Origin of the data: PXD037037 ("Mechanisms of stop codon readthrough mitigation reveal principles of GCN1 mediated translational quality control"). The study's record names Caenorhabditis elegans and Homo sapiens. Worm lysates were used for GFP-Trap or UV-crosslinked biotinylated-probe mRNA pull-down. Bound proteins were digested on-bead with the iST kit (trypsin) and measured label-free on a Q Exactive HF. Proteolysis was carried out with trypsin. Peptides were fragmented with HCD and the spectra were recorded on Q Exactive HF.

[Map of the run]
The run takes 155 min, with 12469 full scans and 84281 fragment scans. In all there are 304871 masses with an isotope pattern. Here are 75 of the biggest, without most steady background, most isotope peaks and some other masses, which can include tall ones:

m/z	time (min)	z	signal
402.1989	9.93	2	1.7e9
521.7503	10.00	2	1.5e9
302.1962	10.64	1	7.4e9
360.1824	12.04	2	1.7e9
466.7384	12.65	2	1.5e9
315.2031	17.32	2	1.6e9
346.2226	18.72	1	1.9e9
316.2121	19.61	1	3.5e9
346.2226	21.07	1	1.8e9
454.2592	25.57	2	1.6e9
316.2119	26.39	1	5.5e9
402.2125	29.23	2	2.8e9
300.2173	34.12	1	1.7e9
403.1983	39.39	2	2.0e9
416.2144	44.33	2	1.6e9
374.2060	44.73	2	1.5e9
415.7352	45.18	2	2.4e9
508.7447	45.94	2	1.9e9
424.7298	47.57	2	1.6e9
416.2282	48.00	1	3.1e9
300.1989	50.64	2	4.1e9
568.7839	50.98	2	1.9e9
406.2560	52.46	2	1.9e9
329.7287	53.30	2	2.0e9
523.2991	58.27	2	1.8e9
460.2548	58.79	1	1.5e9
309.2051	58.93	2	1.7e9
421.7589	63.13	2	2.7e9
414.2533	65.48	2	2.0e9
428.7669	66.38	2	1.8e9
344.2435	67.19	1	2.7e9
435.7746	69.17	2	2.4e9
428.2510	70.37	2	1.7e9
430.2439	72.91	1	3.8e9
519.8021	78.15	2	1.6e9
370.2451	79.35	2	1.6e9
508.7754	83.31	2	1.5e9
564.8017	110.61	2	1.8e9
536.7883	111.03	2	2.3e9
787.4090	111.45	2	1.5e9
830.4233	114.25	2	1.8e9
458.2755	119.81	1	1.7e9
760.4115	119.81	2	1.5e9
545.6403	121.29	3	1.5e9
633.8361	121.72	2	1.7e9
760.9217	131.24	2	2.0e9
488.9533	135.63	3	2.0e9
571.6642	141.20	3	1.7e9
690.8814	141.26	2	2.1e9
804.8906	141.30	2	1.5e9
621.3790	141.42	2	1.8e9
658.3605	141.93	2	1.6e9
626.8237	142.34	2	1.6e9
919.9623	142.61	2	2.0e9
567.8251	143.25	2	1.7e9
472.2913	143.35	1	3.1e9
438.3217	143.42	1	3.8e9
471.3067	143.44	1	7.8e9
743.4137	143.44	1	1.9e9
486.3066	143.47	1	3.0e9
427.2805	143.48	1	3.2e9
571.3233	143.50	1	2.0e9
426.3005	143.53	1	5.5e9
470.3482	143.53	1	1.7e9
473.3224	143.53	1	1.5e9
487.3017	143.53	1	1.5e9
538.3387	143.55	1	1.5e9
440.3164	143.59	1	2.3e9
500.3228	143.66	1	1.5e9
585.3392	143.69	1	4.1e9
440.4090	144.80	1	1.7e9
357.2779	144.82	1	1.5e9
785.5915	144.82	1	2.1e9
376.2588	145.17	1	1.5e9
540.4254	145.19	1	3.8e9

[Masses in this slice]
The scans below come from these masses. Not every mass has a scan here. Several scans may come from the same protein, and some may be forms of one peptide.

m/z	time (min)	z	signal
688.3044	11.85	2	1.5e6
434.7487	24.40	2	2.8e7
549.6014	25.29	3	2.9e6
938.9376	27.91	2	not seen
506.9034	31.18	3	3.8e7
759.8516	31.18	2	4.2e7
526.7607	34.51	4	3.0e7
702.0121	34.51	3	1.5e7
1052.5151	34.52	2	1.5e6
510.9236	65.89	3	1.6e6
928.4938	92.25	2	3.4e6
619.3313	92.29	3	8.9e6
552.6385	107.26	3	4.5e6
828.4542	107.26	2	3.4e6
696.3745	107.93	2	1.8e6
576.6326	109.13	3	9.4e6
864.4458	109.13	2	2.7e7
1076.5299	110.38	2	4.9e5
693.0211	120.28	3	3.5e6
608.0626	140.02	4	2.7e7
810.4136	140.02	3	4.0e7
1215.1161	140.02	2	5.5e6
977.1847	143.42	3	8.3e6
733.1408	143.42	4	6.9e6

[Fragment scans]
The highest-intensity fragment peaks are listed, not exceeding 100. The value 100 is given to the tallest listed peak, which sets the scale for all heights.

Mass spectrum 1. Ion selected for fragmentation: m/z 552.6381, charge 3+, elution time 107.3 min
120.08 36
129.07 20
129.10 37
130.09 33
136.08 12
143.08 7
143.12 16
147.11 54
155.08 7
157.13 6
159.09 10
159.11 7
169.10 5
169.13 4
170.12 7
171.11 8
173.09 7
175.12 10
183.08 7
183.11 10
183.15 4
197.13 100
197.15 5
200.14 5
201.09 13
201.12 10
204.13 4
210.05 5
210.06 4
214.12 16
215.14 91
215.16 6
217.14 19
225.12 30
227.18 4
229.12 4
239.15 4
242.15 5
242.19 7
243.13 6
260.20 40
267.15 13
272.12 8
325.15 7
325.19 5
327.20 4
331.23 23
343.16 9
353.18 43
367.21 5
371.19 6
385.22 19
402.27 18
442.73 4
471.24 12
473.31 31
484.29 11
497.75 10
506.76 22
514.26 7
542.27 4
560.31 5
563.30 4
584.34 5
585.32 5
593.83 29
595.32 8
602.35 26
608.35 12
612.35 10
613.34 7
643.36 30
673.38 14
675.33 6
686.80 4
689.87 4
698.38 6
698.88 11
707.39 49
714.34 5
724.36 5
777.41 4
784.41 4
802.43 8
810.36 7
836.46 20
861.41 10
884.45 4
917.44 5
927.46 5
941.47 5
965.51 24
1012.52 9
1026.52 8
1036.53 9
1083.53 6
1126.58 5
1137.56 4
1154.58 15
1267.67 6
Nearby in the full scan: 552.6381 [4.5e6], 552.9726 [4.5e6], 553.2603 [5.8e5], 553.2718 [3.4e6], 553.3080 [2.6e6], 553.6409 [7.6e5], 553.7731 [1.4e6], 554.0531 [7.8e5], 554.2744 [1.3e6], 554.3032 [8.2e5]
Candidates:
1) EIQVRLDEAEAAALK (confidence 99%)
Source protein: Myosin-4 (unc-54, P02566)
Annotation: y_1 at 147.11; y_2 at 260.20; y_3 at 331.23; y_4 at 402.27; y_5 at 473.31; y_6 at 602.35; y_7 at 673.38; y_8 at 802.43; y_11++ at 593.83; y_12++ at 643.36; y_13++ at 707.39; b_2 at 243.13; b_3 at 371.19; y_1-H2O at 129.10; y_1-NH3 at 130.09; y_2-H2O at 242.19; y_6-H2O at 584.34; y_6-NH3 at 585.32; y_8-H2O at 784.41; y_13-H2O++ at 698.38; y_13-NH3++ at 698.88; b_2-H2O at 225.12; b_3-H2O at 353.18; b_5-H2O at 608.35; b_7-H2O at 836.46; b_8-H2O at 965.51; b_9-H2O at 1036.53; a_2 at 215.14; internal AA at 143.08; internal EA-CO at 173.09; internal EA-H2O at 183.08; internal EA at 201.09; internal LD-CO at 201.12; internal AAA at 214.12; internal LD at 229.12; internal IQ at 242.15; internal AEA at 272.12; internal AAAL at 327.20; internal AEAA at 343.16; internal RLD at 385.22; internal VRLD at 484.29; internal RLDE at 514.26

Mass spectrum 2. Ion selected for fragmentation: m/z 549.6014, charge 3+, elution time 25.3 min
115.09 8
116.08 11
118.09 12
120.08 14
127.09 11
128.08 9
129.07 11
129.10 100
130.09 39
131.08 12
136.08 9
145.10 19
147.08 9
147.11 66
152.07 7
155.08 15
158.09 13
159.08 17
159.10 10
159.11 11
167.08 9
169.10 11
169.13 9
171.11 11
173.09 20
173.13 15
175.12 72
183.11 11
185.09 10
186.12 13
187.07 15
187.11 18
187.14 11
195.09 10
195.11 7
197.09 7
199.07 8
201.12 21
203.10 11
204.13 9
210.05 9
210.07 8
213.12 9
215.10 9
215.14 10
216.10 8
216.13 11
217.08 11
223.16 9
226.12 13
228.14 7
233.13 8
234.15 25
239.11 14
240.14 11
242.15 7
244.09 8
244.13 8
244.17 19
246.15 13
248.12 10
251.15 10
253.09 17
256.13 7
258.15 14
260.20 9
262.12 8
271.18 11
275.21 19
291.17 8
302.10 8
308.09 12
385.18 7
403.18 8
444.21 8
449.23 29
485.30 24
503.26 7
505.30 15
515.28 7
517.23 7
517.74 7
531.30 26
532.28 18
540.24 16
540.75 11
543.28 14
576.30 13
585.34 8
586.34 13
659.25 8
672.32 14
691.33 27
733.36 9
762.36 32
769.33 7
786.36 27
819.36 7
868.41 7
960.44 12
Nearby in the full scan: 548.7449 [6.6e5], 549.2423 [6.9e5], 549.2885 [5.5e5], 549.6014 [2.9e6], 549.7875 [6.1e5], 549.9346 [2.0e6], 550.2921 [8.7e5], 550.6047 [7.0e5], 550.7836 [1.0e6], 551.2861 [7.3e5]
Candidates:
1) KEGEVENVADDADKK (confidence 99%)
Source protein: Heat shock protein 90 (hsp-90, Q18688)
Annotation: y_1 at 147.11; y_2 at 275.21; y_5 at 576.30; y_6 at 691.33; y_7 at 762.36; b_2 at 258.15; b_4 at 444.21; b_5 at 543.28; b_6 at 672.32; b_7 at 786.36; y_1-H2O at 129.10; y_1-NH3 at 130.09; y_3-NH3++ at 187.11; b_2-H2O at 240.14; b_7-NH3++ at 385.18; b_8-NH3 at 868.41; a_5 at 515.28; internal ADD at 302.10

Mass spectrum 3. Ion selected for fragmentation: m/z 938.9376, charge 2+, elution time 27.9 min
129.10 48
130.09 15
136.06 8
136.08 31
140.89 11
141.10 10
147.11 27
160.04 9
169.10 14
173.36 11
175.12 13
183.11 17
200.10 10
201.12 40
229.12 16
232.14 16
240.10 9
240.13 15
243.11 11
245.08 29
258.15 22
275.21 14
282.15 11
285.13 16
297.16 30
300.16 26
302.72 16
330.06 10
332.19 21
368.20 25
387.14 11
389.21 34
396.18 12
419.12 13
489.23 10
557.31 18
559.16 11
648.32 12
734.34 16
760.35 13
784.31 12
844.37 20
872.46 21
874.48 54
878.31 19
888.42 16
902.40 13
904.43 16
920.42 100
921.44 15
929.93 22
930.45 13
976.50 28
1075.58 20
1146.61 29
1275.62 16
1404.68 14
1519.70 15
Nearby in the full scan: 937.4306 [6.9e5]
Candidates:
1) EVEDEEAVEAKDEEKK (confidence 99%)
Source protein: Heat shock protein 90 (hsp-90, Q18688)
Annotation: y_1 at 147.11; y_2 at 275.21; y_5 at 648.32; y_8 at 976.50; y_9 at 1075.58; y_10 at 1146.61; y_11 at 1275.62; y_12 at 1404.68; y_13 at 1519.70; y_13++ at 760.35; b_2 at 229.12; y_1-H2O at 129.10; y_1-NH3 at 130.09; b_7-H2O at 784.31; a_2 at 201.12; p-H2O++ at 929.93; internal EAV at 300.16

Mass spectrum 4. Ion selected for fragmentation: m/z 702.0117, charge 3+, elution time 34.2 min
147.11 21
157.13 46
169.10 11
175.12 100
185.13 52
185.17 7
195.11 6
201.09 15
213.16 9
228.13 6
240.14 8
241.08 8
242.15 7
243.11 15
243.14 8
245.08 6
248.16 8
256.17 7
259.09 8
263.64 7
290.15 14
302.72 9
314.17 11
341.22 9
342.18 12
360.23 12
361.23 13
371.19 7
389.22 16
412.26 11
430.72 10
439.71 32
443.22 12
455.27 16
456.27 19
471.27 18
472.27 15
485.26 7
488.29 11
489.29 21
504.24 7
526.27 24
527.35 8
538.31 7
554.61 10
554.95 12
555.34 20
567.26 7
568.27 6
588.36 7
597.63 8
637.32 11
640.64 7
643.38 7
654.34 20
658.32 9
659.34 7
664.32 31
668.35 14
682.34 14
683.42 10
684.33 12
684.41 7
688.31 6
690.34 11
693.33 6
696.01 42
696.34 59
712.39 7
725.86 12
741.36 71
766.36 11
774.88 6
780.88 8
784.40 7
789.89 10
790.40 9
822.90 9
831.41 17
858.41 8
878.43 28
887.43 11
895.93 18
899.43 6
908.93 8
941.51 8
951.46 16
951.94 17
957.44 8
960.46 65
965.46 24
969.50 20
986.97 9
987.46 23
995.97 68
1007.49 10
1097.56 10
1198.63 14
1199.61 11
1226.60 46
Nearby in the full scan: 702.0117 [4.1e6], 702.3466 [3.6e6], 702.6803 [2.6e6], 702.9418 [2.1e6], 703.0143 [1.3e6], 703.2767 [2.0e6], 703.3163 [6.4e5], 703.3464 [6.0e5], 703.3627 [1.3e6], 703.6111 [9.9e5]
Candidates:
1) LAEELRQEQEHSQHVDR (confidence 99%)
Source protein: Myosin-4 (unc-54, P02566)
Annotation: y_1 at 175.12; y_2 at 290.15; y_3 at 389.22; y_3++ at 195.11; y_4 at 526.27; y_4++ at 263.64; y_5 at 654.34; y_6 at 741.36; y_6++ at 371.19; y_7 at 878.43; y_7++ at 439.71; y_8++ at 504.24; y_9++ at 568.27; y_12++ at 774.88; y_13++ at 831.41; y_14++ at 895.93; y_14+++ at 597.63; y_15++ at 960.46; y_15+++ at 640.64; y_16++ at 995.97; y_16+++ at 664.32; b_2 at 185.13; b_3 at 314.17; b_4 at 443.22; b_6 at 712.39; b_8 at 969.50; b_8++ at 485.26; b_9 at 1097.56; b_10 at 1226.60; b_11++ at 682.34; b_12++ at 725.86; b_13++ at 789.89; b_14++ at 858.41; b_16++ at 965.46; y_5-NH3 at 637.32; y_7-H2O++ at 430.72; y_11-NH3++ at 688.31; y_12-NH3++ at 766.36; y_13-NH3++ at 822.90; y_14-NH3++ at 887.43; y_15-H2O++ at 951.46; y_15-NH3++ at 951.94; y_16-H2O++ at 986.97; y_16-NH3++ at 987.46; b_13-H2O++ at 780.88; b_15-NH3++ at 899.43; a_2 at 157.13; a_8 at 941.51; p-H2O+++ at 696.01; p-NH3+++ at 696.34; internal AE at 201.09; internal EE-H2O at 241.08; internal EL at 243.14; internal EE at 259.09

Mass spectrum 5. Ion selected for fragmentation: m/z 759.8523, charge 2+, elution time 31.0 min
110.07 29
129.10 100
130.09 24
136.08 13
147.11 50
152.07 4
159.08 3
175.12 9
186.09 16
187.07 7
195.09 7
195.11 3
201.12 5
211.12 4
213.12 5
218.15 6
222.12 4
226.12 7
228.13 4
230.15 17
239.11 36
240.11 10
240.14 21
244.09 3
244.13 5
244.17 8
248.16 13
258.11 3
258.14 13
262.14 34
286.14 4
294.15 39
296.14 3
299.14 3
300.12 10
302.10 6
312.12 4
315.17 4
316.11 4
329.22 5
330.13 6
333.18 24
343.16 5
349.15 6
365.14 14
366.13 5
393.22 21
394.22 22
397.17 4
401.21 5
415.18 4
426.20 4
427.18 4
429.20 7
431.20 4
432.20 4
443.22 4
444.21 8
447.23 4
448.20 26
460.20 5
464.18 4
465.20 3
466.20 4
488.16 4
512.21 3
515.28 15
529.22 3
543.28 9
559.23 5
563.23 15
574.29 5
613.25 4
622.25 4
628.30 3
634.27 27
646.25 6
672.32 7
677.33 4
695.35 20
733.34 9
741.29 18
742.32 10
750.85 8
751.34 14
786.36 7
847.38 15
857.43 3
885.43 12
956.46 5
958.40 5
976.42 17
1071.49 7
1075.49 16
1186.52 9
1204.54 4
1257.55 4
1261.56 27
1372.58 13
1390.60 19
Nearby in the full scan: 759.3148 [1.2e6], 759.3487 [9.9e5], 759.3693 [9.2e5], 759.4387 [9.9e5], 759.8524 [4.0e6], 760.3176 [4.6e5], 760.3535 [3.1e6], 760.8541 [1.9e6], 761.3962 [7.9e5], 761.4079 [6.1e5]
Against scan 2, this peptide measures about 128.09 Da lighter. The peaks in common include scan 2's b_2, b_4, b_5, b_6, b_7 and y_1. Moved by the same mass: scan 2's y_5 to 448.20 (y_4 here), y_6 to 563.23 (y_5 here), y_7 to 634.27 (y_6 here).
Candidates:
1) KEGEVENVADDADK (confidence 99%)
Source protein: Heat shock protein 90 (hsp-90, Q18688)
Annotation: y_1 at 147.11; y_2 at 262.14; y_3 at 333.18; y_4 at 448.20; y_5 at 563.23; y_6 at 634.27; y_7 at 733.34; y_8 at 847.38; y_9 at 976.42; y_10 at 1075.49; y_11 at 1204.54; y_12 at 1261.56; y_13 at 1390.60; b_2 at 258.14; b_3 at 315.17; b_4 at 444.21; b_5 at 543.28; b_6 at 672.32; b_7 at 786.36; b_8 at 885.43; b_8++ at 443.22; b_9 at 956.46; b_10 at 1071.49; b_11 at 1186.52; b_12 at 1257.55; b_13 at 1372.58; y_1-H2O at 129.10; y_1-NH3 at 130.09; y_2-H2O at 244.13; y_9-H2O at 958.40; b_4-H2O at 426.20; b_4-NH3 at 427.18; a_2 at 230.15; a_5 at 515.28; a_8 at 857.43; p-H2O++ at 750.85; p-NH3++ at 751.34; internal EG-CO at 159.08; internal EG at 187.07; internal EN at 244.09; internal GEV at 286.14; internal ADD at 302.10; internal EGE at 316.11; internal VEN at 343.16; internal EGEV at 415.18

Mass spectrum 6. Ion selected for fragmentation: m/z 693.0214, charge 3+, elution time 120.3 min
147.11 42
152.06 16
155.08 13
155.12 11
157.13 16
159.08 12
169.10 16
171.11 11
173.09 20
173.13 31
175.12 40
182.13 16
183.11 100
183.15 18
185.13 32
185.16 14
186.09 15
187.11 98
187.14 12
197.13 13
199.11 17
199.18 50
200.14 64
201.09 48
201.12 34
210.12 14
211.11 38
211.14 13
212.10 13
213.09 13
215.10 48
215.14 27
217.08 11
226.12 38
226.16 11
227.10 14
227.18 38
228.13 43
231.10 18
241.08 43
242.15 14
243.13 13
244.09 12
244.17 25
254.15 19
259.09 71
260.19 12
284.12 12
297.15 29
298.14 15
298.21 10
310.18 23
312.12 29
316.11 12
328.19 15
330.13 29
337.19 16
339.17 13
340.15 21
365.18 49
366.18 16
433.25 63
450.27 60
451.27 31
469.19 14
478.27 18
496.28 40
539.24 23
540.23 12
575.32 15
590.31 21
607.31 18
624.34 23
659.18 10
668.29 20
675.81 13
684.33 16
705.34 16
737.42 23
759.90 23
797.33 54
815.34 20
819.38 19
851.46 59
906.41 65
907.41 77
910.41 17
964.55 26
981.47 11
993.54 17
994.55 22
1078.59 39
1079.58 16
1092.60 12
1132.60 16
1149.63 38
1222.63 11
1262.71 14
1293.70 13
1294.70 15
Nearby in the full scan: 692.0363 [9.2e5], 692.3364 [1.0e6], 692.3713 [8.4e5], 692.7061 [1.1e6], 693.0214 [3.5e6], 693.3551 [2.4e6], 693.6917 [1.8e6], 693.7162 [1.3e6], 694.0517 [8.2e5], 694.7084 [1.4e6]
Candidates:
1) QVEEAEELANLNLQK[Carboxymethyl]YK (confidence 75%)
Source protein: Myosin-4 (unc-54, P02566), if the peptide is right
Annotation: y_1 at 147.11; y_2 at 310.18; y_3 at 496.28; y_4 at 624.34; y_5 at 737.42; y_6 at 851.46; y_7 at 964.55; y_8 at 1078.59; y_9 at 1149.63; y_9++ at 575.32; y_10 at 1262.71; b_2 at 228.13; b_7 at 815.34; y_3-H2O at 478.27; y_4-NH3 at 607.31; y_9-NH3 at 1132.60; b_2-H2O at 210.12; b_2-NH3 at 211.11; b_3-H2O at 339.17; b_3-NH3 at 340.15; b_4-NH3 at 469.19; b_5-H2O at 539.24; b_5-NH3 at 540.23; b_6-H2O at 668.29; b_7-H2O at 797.33; b_8-H2O at 910.41; a_2 at 200.14; internal EEA-H2O at 312.12; internal EEA at 330.13

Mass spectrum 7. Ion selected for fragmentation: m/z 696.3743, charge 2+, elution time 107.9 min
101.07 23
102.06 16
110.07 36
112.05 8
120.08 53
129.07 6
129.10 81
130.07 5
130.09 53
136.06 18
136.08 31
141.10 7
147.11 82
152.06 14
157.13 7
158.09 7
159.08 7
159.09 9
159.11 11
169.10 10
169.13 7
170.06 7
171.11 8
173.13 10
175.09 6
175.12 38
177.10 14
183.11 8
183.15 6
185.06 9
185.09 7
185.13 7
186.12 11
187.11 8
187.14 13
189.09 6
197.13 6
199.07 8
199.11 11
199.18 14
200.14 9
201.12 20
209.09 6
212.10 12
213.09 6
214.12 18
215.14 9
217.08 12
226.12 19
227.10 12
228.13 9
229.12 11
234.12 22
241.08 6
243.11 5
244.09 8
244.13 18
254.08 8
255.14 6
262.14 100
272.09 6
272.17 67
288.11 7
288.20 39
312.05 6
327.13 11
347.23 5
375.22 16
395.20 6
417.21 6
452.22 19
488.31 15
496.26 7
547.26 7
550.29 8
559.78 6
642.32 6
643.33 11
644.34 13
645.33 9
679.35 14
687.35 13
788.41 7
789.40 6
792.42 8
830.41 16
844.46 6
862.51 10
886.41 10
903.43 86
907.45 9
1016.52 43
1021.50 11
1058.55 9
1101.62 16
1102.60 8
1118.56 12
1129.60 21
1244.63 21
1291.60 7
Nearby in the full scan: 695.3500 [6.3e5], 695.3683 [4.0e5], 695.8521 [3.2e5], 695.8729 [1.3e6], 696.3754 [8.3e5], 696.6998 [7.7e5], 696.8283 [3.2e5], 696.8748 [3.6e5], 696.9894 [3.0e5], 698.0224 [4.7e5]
Candidates:
1) NFERLQDLIDK selected as M+1 (confidence 98%)
Source protein: Myosin-4 (unc-54, P02566)
Annotation: y_1 at 147.11; y_2 at 262.14; y_3 at 375.22; y_4 at 488.31; b_4 at 547.26; b_6 at 788.41; b_7 at 903.43; b_7++ at 452.22; b_8 at 1016.52; b_9 at 1129.60; b_10 at 1244.63; y_1-H2O at 129.10; y_1-NH3 at 130.09; y_2-H2O at 244.13; b_7-NH3 at 886.41; a_2 at 234.12; p-NH3++ at 687.35; imm. Q at 101.07; imm. E at 102.06; imm. F at 120.08

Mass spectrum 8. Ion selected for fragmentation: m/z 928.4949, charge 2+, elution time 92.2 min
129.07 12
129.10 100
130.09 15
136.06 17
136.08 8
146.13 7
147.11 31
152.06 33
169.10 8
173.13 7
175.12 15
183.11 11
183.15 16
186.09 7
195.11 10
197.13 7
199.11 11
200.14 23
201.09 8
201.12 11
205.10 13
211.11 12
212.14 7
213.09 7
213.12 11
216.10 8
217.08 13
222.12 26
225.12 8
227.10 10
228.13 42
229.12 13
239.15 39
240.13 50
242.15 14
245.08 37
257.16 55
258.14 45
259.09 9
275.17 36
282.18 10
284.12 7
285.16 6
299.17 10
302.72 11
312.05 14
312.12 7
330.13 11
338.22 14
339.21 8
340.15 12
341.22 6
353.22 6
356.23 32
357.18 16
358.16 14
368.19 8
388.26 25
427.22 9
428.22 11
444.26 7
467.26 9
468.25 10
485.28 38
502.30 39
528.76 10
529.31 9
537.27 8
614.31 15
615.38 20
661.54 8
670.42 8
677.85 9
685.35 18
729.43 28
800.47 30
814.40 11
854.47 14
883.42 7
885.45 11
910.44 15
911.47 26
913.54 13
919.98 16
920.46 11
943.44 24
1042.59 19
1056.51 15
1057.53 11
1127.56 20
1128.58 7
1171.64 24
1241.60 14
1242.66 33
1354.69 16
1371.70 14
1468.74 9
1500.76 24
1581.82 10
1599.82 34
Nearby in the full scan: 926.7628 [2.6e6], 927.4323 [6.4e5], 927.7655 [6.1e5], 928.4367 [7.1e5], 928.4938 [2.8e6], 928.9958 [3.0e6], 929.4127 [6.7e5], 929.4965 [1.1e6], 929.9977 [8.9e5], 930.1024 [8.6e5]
Candidates:
1) KQVEEAEELANLNLQK (confidence 99%)
Source protein: Myosin-4 (unc-54, P02566)
Annotation: y_1 at 147.11; y_2 at 275.17; y_3 at 388.26; y_4 at 502.30; y_5 at 615.38; y_6 at 729.43; y_7 at 800.47; y_8 at 913.54; y_9 at 1042.59; y_10 at 1171.64; y_11 at 1242.66; y_12 at 1371.70; y_13 at 1500.76; y_14 at 1599.82; b_2 at 257.16; b_3 at 356.23; b_4 at 485.28; b_5 at 614.31; b_6 at 685.35; b_7 at 814.40; b_8 at 943.44; b_9 at 1056.51; b_9++ at 528.76; b_10 at 1127.56; b_11 at 1241.60; b_12 at 1354.69; b_12++ at 677.85; b_13 at 1468.74; b_14 at 1581.82; y_1-H2O at 129.10; y_1-NH3 at 130.09; y_2-NH3 at 258.14; b_2-H2O at 239.15; b_2-NH3 at 240.13; b_3-H2O at 338.22; b_3-NH3 at 339.21; b_4-H2O at 467.26; b_4-NH3 at 468.25; p-NH3++ at 919.98; internal AN at 186.09; internal QV-CO at 200.14; internal EA at 201.09; internal VE-CO at 201.12; internal VE-H2O at 211.11; internal QV at 228.13; internal VE at 229.12; internal LQ at 242.15; internal EE at 259.09; internal LAN at 299.17; internal VEE-H2O at 340.15; internal LNL at 341.22; internal QVE at 357.18; internal VEE at 358.16; internal ELAN at 428.22

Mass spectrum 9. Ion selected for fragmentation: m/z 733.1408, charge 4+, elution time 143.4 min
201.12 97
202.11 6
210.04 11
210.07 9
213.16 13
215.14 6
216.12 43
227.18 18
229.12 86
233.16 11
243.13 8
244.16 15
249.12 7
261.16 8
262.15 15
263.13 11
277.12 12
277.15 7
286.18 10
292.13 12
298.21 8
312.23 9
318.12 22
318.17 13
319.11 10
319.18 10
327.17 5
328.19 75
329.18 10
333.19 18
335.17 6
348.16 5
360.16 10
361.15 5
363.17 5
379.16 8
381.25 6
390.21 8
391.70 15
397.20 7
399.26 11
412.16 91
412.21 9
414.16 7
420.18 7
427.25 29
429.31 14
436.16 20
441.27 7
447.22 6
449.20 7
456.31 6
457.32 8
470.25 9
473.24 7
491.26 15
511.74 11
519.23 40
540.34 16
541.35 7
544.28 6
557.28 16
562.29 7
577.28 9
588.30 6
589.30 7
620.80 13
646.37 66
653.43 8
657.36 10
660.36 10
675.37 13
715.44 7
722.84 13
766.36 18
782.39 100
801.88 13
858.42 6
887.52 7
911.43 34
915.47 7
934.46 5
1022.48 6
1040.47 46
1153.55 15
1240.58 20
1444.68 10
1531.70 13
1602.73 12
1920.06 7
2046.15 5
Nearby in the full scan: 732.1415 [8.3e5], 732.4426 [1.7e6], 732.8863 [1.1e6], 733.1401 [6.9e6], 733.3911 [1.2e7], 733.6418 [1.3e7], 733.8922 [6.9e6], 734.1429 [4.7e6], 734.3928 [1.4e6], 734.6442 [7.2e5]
Candidates:
1) DLVVLLFETALLASGFSLEEPQSHASR (confidence 99%)
Source protein: Heat shock protein 90 (hsp-90, Q18688)
Annotation: y_2 at 262.15; y_3 at 333.19; y_4 at 470.25; y_5 at 557.28; y_7 at 782.39; y_7++ at 391.70; y_8 at 911.43; y_9 at 1040.47; y_10 at 1153.55; y_10++ at 577.28; y_11 at 1240.58; y_11++ at 620.80; y_13 at 1444.68; y_13++ at 722.84; y_14 at 1531.70; y_14++ at 766.36; y_15 at 1602.73; y_15++ at 801.88; y_16++ at 858.42; b_2 at 229.12; b_3 at 328.19; b_4 at 427.25; b_5 at 540.34; b_6 at 653.43; y_8-H2O++ at 447.22; y_9-H2O at 1022.48; y_9-H2O++ at 511.74; a_2 at 201.12; a_4 at 399.26; internal LV at 213.16; internal LE-CO at 215.14; internal LL at 227.18; internal LF-CO at 233.16; internal LE at 243.13; internal FE-CO at 249.12; internal LF at 261.16; internal FE at 277.12; internal TAL at 286.18; internal LVV at 312.23; internal SGFS at 379.16; internal FETA at 449.20

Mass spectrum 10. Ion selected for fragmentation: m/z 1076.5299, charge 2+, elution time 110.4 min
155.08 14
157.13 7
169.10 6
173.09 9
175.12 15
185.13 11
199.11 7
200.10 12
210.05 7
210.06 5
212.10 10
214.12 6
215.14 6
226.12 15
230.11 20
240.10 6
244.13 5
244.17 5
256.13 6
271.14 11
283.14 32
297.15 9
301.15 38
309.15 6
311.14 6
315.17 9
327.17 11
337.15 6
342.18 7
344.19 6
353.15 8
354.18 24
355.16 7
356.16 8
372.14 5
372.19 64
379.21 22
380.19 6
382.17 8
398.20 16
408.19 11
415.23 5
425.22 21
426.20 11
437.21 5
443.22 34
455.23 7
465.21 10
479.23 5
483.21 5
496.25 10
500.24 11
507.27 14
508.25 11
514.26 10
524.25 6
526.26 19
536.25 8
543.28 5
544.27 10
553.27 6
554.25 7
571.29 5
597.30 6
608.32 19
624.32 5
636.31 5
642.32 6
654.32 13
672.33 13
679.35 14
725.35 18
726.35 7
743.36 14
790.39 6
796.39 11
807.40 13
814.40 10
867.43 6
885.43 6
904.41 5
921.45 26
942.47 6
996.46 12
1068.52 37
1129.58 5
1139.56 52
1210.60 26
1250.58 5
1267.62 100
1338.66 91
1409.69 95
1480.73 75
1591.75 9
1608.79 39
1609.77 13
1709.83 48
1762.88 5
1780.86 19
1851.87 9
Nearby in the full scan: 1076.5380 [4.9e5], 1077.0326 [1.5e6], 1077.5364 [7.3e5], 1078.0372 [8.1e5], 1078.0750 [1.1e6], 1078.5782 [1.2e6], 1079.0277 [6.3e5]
Candidates:
1) ATQAATQAAAGAAFNQATQGRF (confidence 99%)
Source protein: Secretory carrier-associated membrane protein (scm-1, G5EED5)
Annotation: y_3 at 379.21; y_4 at 507.27; y_5 at 608.32; y_6 at 679.35; y_7 at 807.40; y_8 at 921.45; y_9 at 1068.52; y_10 at 1139.56; y_11 at 1210.60; y_12 at 1267.62; y_13 at 1338.66; y_14 at 1409.69; y_15 at 1480.73; y_16 at 1608.79; y_17 at 1709.83; y_18 at 1780.86; b_2 at 173.09; b_3 at 301.15; b_4 at 372.19; b_5 at 443.22; b_6 at 544.27; b_7 at 672.33; b_8 at 743.36; b_9 at 814.40; b_10 at 885.43; b_11 at 942.47; y_7-NH3 at 790.39; y_8-NH3 at 904.41; y_12-NH3 at 1250.58; y_16-NH3 at 1591.75; y_18-H2O at 1762.88; b_2-H2O at 155.08; b_3-H2O at 283.14; b_4-H2O at 354.18; b_4-NH3 at 355.16; b_5-H2O at 425.22; b_5-NH3 at 426.20; b_6-H2O at 526.26; b_7-H2O at 654.32; b_8-H2O at 725.35; b_8-NH3 at 726.35; b_9-H2O at 796.39; b_10-H2O at 867.43; a_4 at 344.19; internal QA at 200.10; internal TQ-H2O at 212.10; internal AAA at 214.12; internal AAT-H2O at 226.12; internal TQ at 230.11; internal AAT at 244.13; internal QAA at 271.14; internal QAAA at 342.18

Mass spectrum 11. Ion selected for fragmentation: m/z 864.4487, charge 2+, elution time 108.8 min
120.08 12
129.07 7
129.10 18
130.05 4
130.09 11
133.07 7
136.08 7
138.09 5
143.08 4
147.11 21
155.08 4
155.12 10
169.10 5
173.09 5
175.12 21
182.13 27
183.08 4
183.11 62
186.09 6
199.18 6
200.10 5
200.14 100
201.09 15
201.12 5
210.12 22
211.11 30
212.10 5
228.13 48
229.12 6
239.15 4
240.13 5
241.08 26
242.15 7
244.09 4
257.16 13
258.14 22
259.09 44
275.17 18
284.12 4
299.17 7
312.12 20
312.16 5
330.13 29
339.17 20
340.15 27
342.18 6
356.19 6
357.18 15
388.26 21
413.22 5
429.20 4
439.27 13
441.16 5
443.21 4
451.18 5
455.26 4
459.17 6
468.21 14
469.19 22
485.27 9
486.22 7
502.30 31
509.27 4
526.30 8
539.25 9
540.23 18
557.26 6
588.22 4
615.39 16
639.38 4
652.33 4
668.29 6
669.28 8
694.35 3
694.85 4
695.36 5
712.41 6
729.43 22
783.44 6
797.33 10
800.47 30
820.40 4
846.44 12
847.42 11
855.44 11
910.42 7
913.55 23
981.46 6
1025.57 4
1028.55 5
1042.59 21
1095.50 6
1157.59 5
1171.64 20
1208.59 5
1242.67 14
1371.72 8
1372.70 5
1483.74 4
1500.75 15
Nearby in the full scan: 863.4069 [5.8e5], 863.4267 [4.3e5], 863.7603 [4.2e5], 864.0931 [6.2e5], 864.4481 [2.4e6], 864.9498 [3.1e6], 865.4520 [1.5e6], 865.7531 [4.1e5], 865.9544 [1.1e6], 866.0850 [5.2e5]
Relative to scan 8, this peptide measures about 128.09 Da lighter. The peaks in common include that scan's y_6, y_7, y_8, y_9, y_10, y_11, y_12 and y_13. Shifted by that mass: that scan's b_3 to 228.13 (b_2 here), b_4 to 357.18 (b_3 here), b_5 to 486.22 (b_4 here), b_6 to 557.26 (b_5 here).
Candidates:
1) QVEEAEELANLNLQK (confidence 99%)
Source protein: Myosin-4 (unc-54, P02566)
Annotation: y_1 at 147.11; y_2 at 275.17; y_3 at 388.26; y_4 at 502.30; y_5 at 615.39; y_6 at 729.43; y_7 at 800.47; y_8 at 913.55; y_9 at 1042.59; y_10 at 1171.64; y_11 at 1242.67; y_12 at 1371.72; y_13 at 1500.75; b_2 at 228.13; b_3 at 357.18; b_4 at 486.22; b_5 at 557.26; y_1-H2O at 129.10; y_1-NH3 at 130.09; y_2-H2O at 257.16; y_2-NH3 at 258.14; y_4-NH3 at 485.27; y_6-NH3 at 712.41; y_7-NH3 at 783.44; y_9-NH3 at 1025.57; y_13-NH3 at 1483.74; b_2-H2O at 210.12; b_2-NH3 at 211.11; b_3-H2O at 339.17; b_3-NH3 at 340.15; b_4-H2O at 468.21; b_4-NH3 at 469.19; b_5-H2O at 539.25; b_5-NH3 at 540.23; b_6-H2O at 668.29; b_6-NH3 at 669.28; b_7-H2O at 797.33; b_8-H2O at 910.42; b_9-H2O at 981.46; b_10-H2O at 1095.50; b_11-H2O at 1208.59; a_2 at 200.14; p-H2O++ at 855.44; internal EA-CO at 173.09; internal EA-H2O at 183.08; internal AN at 186.09; internal EA at 201.09; internal VE-CO at 201.12; internal VE at 229.12; internal EE-H2O at 241.08; internal LQ at 242.15; internal EE at 259.09; internal LAN at 299.17; internal EEA-H2O at 312.12; internal EEA at 330.13; internal NLN at 342.18; internal NLQ at 356.19; internal ANLN at 413.22; internal VEEA at 429.20; internal AEEL at 443.21; internal NLNL at 455.26; internal EEAE at 459.17

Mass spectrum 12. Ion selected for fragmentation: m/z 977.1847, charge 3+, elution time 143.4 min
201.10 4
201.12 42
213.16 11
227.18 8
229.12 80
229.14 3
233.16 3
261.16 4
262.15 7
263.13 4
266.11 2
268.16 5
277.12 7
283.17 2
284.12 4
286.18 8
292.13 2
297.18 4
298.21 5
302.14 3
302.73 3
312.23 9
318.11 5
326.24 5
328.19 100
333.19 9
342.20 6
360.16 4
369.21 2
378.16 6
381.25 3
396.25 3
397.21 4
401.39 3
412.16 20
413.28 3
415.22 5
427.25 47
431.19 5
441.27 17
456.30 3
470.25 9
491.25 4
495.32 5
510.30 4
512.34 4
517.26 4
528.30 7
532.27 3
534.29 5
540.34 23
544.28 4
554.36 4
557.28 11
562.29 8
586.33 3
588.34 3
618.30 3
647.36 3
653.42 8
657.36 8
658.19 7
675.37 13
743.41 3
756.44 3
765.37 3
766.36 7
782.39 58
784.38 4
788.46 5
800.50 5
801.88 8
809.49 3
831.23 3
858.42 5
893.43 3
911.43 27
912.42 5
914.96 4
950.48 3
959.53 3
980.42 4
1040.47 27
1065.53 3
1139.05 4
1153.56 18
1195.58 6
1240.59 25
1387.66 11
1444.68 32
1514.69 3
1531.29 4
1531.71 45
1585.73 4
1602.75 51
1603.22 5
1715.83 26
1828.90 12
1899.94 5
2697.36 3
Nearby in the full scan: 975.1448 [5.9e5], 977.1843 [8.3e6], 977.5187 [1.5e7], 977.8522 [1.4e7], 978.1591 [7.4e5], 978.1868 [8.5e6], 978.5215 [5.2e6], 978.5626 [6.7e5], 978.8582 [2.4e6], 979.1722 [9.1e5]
The same neutral mass as scan 9, at another charge and at about the same time. The peaks in common include scan 9's y_10, y_11, y_13, y_14, y_14++, y_15, y_15++ and y_16++.
Candidates:
1) DLVVLLFETALLASGFSLEEPQSHASR (confidence 99%)
Source protein: Heat shock protein 90 (hsp-90, Q18688)
Annotation: y_2 at 262.15; y_3 at 333.19; y_4 at 470.25; y_5 at 557.28; y_7 at 782.39; y_8 at 911.43; y_9 at 1040.47; y_10 at 1153.56; y_11 at 1240.59; y_12 at 1387.66; y_13 at 1444.68; y_14 at 1531.71; y_14++ at 766.36; y_15 at 1602.75; y_15++ at 801.88; y_16 at 1715.83; y_16++ at 858.42; y_17++ at 914.96; y_18++ at 950.48; y_20++ at 1065.53; b_2 at 229.12; b_3 at 328.19; b_4 at 427.25; b_5 at 540.34; b_6 at 653.42; y_7-NH3 at 765.37; y_8-H2O at 893.43; y_14-NH3 at 1514.69; y_15-NH3 at 1585.73; a_2 at 201.12; a_5 at 512.34; internal LV at 213.16; internal LL at 227.18; internal LF-CO at 233.16; internal LF at 261.16; internal TAL-H2O at 268.16; internal FE at 277.12; internal TAL at 286.18; internal SGF at 292.13; internal ALL at 298.21; internal LVV at 312.23; internal VLL at 326.24; internal FET-H2O at 360.16; internal FET at 378.16; internal ETAL at 415.22; internal LFET at 491.25

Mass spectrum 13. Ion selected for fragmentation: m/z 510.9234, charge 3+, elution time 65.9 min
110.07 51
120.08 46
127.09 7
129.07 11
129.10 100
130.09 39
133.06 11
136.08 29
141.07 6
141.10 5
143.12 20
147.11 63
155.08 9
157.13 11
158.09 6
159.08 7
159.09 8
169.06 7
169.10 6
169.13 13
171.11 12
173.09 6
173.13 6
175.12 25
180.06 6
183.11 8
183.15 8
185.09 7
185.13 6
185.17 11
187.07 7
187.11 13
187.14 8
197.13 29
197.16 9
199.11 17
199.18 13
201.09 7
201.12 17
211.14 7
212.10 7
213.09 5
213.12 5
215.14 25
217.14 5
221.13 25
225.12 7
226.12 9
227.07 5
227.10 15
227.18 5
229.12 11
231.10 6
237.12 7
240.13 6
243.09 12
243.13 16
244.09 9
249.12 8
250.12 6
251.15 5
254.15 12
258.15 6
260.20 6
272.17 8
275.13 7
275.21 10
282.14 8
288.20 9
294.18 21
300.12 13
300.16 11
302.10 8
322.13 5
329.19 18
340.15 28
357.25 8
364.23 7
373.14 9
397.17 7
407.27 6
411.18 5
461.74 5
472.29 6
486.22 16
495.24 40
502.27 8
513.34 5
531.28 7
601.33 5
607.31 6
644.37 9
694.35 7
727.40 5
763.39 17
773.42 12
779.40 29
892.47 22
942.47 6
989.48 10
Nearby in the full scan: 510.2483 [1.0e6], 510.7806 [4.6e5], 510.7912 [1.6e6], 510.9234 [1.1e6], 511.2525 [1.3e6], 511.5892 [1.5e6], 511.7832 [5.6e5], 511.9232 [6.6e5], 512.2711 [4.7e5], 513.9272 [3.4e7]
Candidates:
1) EGLELPETEEEKK (confidence 80%)
Source protein: Heat shock protein 90 (hsp-90, Q18688), if the peptide is right
Annotation: y_1 at 147.11; y_2 at 275.21; y_6 at 763.39; y_8 at 989.48; y_8++ at 495.24; b_2 at 187.07; b_3 at 300.16; y_1-H2O at 129.10; y_1-NH3 at 130.09; y_4-H2O++ at 258.15; b_2-H2O at 169.06; b_3-H2O at 282.14; a_2 at 159.08

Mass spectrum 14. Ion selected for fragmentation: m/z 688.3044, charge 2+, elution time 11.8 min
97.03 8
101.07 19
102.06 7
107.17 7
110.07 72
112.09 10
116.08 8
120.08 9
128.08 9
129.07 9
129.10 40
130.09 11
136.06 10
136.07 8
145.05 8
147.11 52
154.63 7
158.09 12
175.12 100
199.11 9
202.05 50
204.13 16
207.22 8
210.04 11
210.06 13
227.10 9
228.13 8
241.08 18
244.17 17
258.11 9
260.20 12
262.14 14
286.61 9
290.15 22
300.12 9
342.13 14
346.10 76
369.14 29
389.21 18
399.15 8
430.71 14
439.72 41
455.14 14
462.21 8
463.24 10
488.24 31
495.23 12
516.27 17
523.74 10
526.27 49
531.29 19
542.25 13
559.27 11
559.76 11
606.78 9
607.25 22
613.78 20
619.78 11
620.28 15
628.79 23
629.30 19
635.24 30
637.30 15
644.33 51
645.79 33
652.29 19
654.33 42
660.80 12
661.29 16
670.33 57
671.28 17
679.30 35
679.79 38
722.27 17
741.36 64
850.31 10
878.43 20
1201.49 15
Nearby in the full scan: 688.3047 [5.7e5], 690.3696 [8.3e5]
Compared with scan 4, the neutral mass is about 728.42 Da lighter. Recurring here: scan 4's y_1, y_2, y_3, y_4, y_5, y_6, y_7 and y_7++. Shifted by that mass: scan 4's b_8 to 241.08 (b_2 here), b_9 to 369.14 (b_3 here).
Candidates:
1) [Gln->pyro-Glu]-QEQEHSQHVDR (confidence 99%)
Source protein: Myosin-4 (unc-54, P02566)
Annotation: y_1 at 175.12; y_2 at 290.15; y_3 at 389.21; y_4 at 526.27; y_5 at 654.33; y_6 at 741.36; y_7 at 878.43; y_7++ at 439.72; b_2 at 241.08; b_3 at 369.14; b_5 at 635.24; b_6 at 722.27; b_10 at 1201.49; y_1-NH3 at 158.09; y_5-NH3 at 637.30; y_7-H2O++ at 430.71; y_8-H2O++ at 495.23; y_9-NH3++ at 559.76; a_5 at 607.25; p-H2O++ at 679.30; p-NH3++ at 679.79; imm. Q at 101.07; imm. E at 102.06; imm. H at 110.07; imm. R-NH3 at 112.09

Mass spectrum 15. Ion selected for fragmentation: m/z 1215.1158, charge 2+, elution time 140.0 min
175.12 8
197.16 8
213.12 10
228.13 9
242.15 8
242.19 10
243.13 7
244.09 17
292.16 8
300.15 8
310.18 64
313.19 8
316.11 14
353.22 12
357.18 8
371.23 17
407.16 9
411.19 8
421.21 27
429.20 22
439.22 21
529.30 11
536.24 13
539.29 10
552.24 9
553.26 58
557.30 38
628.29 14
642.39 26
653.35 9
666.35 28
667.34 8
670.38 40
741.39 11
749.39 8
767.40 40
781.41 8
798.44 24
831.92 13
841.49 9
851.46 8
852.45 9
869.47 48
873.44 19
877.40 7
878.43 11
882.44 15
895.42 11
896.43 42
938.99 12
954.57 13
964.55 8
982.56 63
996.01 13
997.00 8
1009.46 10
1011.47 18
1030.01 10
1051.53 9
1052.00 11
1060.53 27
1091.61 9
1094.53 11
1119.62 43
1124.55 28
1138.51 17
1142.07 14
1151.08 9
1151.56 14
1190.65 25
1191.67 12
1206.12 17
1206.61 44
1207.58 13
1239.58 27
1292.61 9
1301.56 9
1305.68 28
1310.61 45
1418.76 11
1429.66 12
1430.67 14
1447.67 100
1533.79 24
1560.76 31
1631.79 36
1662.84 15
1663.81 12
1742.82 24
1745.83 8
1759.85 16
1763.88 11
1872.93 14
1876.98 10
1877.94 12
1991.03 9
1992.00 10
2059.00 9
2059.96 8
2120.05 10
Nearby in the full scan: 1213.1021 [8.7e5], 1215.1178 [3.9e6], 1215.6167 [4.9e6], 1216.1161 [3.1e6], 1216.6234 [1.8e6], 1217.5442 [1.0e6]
Candidates:
1) KLEGEIQAIHADLDETLNEYK (confidence 99%)
Source protein: Myosin-4 (unc-54, P02566)
Annotation: y_2 at 310.18; y_3 at 439.22; y_4 at 553.26; y_5 at 666.35; y_6 at 767.40; y_7 at 896.43; y_8 at 1011.47; y_9 at 1124.55; y_10 at 1239.58; y_11 at 1310.61; y_12 at 1447.67; y_13 at 1560.76; y_14 at 1631.79; y_15 at 1759.85; y_16 at 1872.93; y_18 at 2059.00; y_18++ at 1030.01; y_19++ at 1094.53; y_20++ at 1151.08; b_2 at 242.19; b_3 at 371.23; b_5 at 557.30; b_6 at 670.38; b_7 at 798.44; b_8 at 869.47; b_9 at 982.56; b_10 at 1119.62; b_11 at 1190.65; b_12 at 1305.68; b_12++ at 653.35; b_13 at 1418.76; b_14 at 1533.79; b_15 at 1662.84; b_15++ at 831.92; b_16 at 1763.88; b_16++ at 882.44; b_17 at 1876.98; b_17++ at 938.99; b_18 at 1991.03; b_18++ at 996.01; b_19 at 2120.05; b_19++ at 1060.53; b_20++ at 1142.07; y_2-H2O at 292.16; y_3-H2O at 421.21; y_4-NH3 at 536.24; y_6-H2O at 749.39; y_7-H2O at 878.43; y_11-H2O at 1292.61; y_12-H2O at 1429.66; y_15-NH3 at 1742.82; b_3-H2O at 353.22; b_5-H2O at 539.29; b_7-NH3 at 781.41; b_8-H2O at 851.46; b_8-NH3 at 852.45; b_9-H2O at 964.55; b_16-H2O++ at 873.44; b_19-H2O++ at 1051.53; b_19-NH3++ at 1052.00; a_5 at 529.30; a_6 at 642.39; a_9 at 954.57; p-H2O++ at 1206.12; p-NH3++ at 1206.61; internal LN at 228.13; internal IQ at 242.15; internal LE at 243.13; internal NE at 244.09; internal LEG at 300.15; internal IQA at 313.19; internal EGE at 316.11; internal LNE at 357.18; internal NEY at 407.16; internal LEGE at 429.20; y_12-H2O isotope at 1430.67

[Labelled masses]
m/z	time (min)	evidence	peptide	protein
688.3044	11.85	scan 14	[Gln->pyro-Glu]-QEQEHSQHVDR	unc-54
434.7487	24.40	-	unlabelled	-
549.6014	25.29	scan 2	KEGEVENVADDADKK	hsp-90
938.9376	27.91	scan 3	EVEDEEAVEAKDEEKK	hsp-90
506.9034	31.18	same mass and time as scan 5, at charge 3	KEGEVENVADDADK	hsp-90
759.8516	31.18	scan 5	KEGEVENVADDADK	hsp-90
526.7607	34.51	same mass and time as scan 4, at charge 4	LAEELRQEQEHSQHVDR	unc-54
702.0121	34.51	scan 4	LAEELRQEQEHSQHVDR	unc-54
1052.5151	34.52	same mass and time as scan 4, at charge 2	LAEELRQEQEHSQHVDR	unc-54
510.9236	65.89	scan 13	EGLELPETEEEKK (uncertain)	hsp-90, if the peptide is right
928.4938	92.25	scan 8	KQVEEAEELANLNLQK	unc-54
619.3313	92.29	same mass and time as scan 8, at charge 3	KQVEEAEELANLNLQK	unc-54
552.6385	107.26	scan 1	EIQVRLDEAEAAALK	unc-54
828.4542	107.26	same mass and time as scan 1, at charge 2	EIQVRLDEAEAAALK	unc-54
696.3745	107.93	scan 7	NFERLQDLIDK selected as M+1	unc-54
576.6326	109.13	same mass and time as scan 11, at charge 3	QVEEAEELANLNLQK	unc-54
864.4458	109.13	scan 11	QVEEAEELANLNLQK	unc-54
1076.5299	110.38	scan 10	ATQAATQAAAGAAFNQATQGRF	scm-1
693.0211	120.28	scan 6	QVEEAEELANLNLQK[Carboxymethyl]YK (uncertain)	unc-54, if the peptide is right
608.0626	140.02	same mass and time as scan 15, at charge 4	KLEGEIQAIHADLDETLNEYK	unc-54
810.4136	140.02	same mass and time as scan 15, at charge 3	KLEGEIQAIHADLDETLNEYK	unc-54
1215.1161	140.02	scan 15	KLEGEIQAIHADLDETLNEYK	unc-54
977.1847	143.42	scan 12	DLVVLLFETALLASGFSLEEPQSHASR	hsp-90
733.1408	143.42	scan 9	DLVVLLFETALLASGFSLEEPQSHASR	hsp-90

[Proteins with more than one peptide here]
- Scans 1, 4, 7, 8, 11, 14 and 15: 7 peptides of Myosin-4 (unc-54, P02566). These scans cover residues 1738-1758, 1774-1790, 1801-1815, 1869-1879 and 1889-1904 of its 1963 residues. Scan 6 may belong here too.
- Scans 2, 3, 5, 9 and 12: 4 peptides of Heat shock protein 90 (hsp-90, Q18688). These scans cover residues 217-246 and 631-657 of its 702 residues. Scan 13 may belong here too.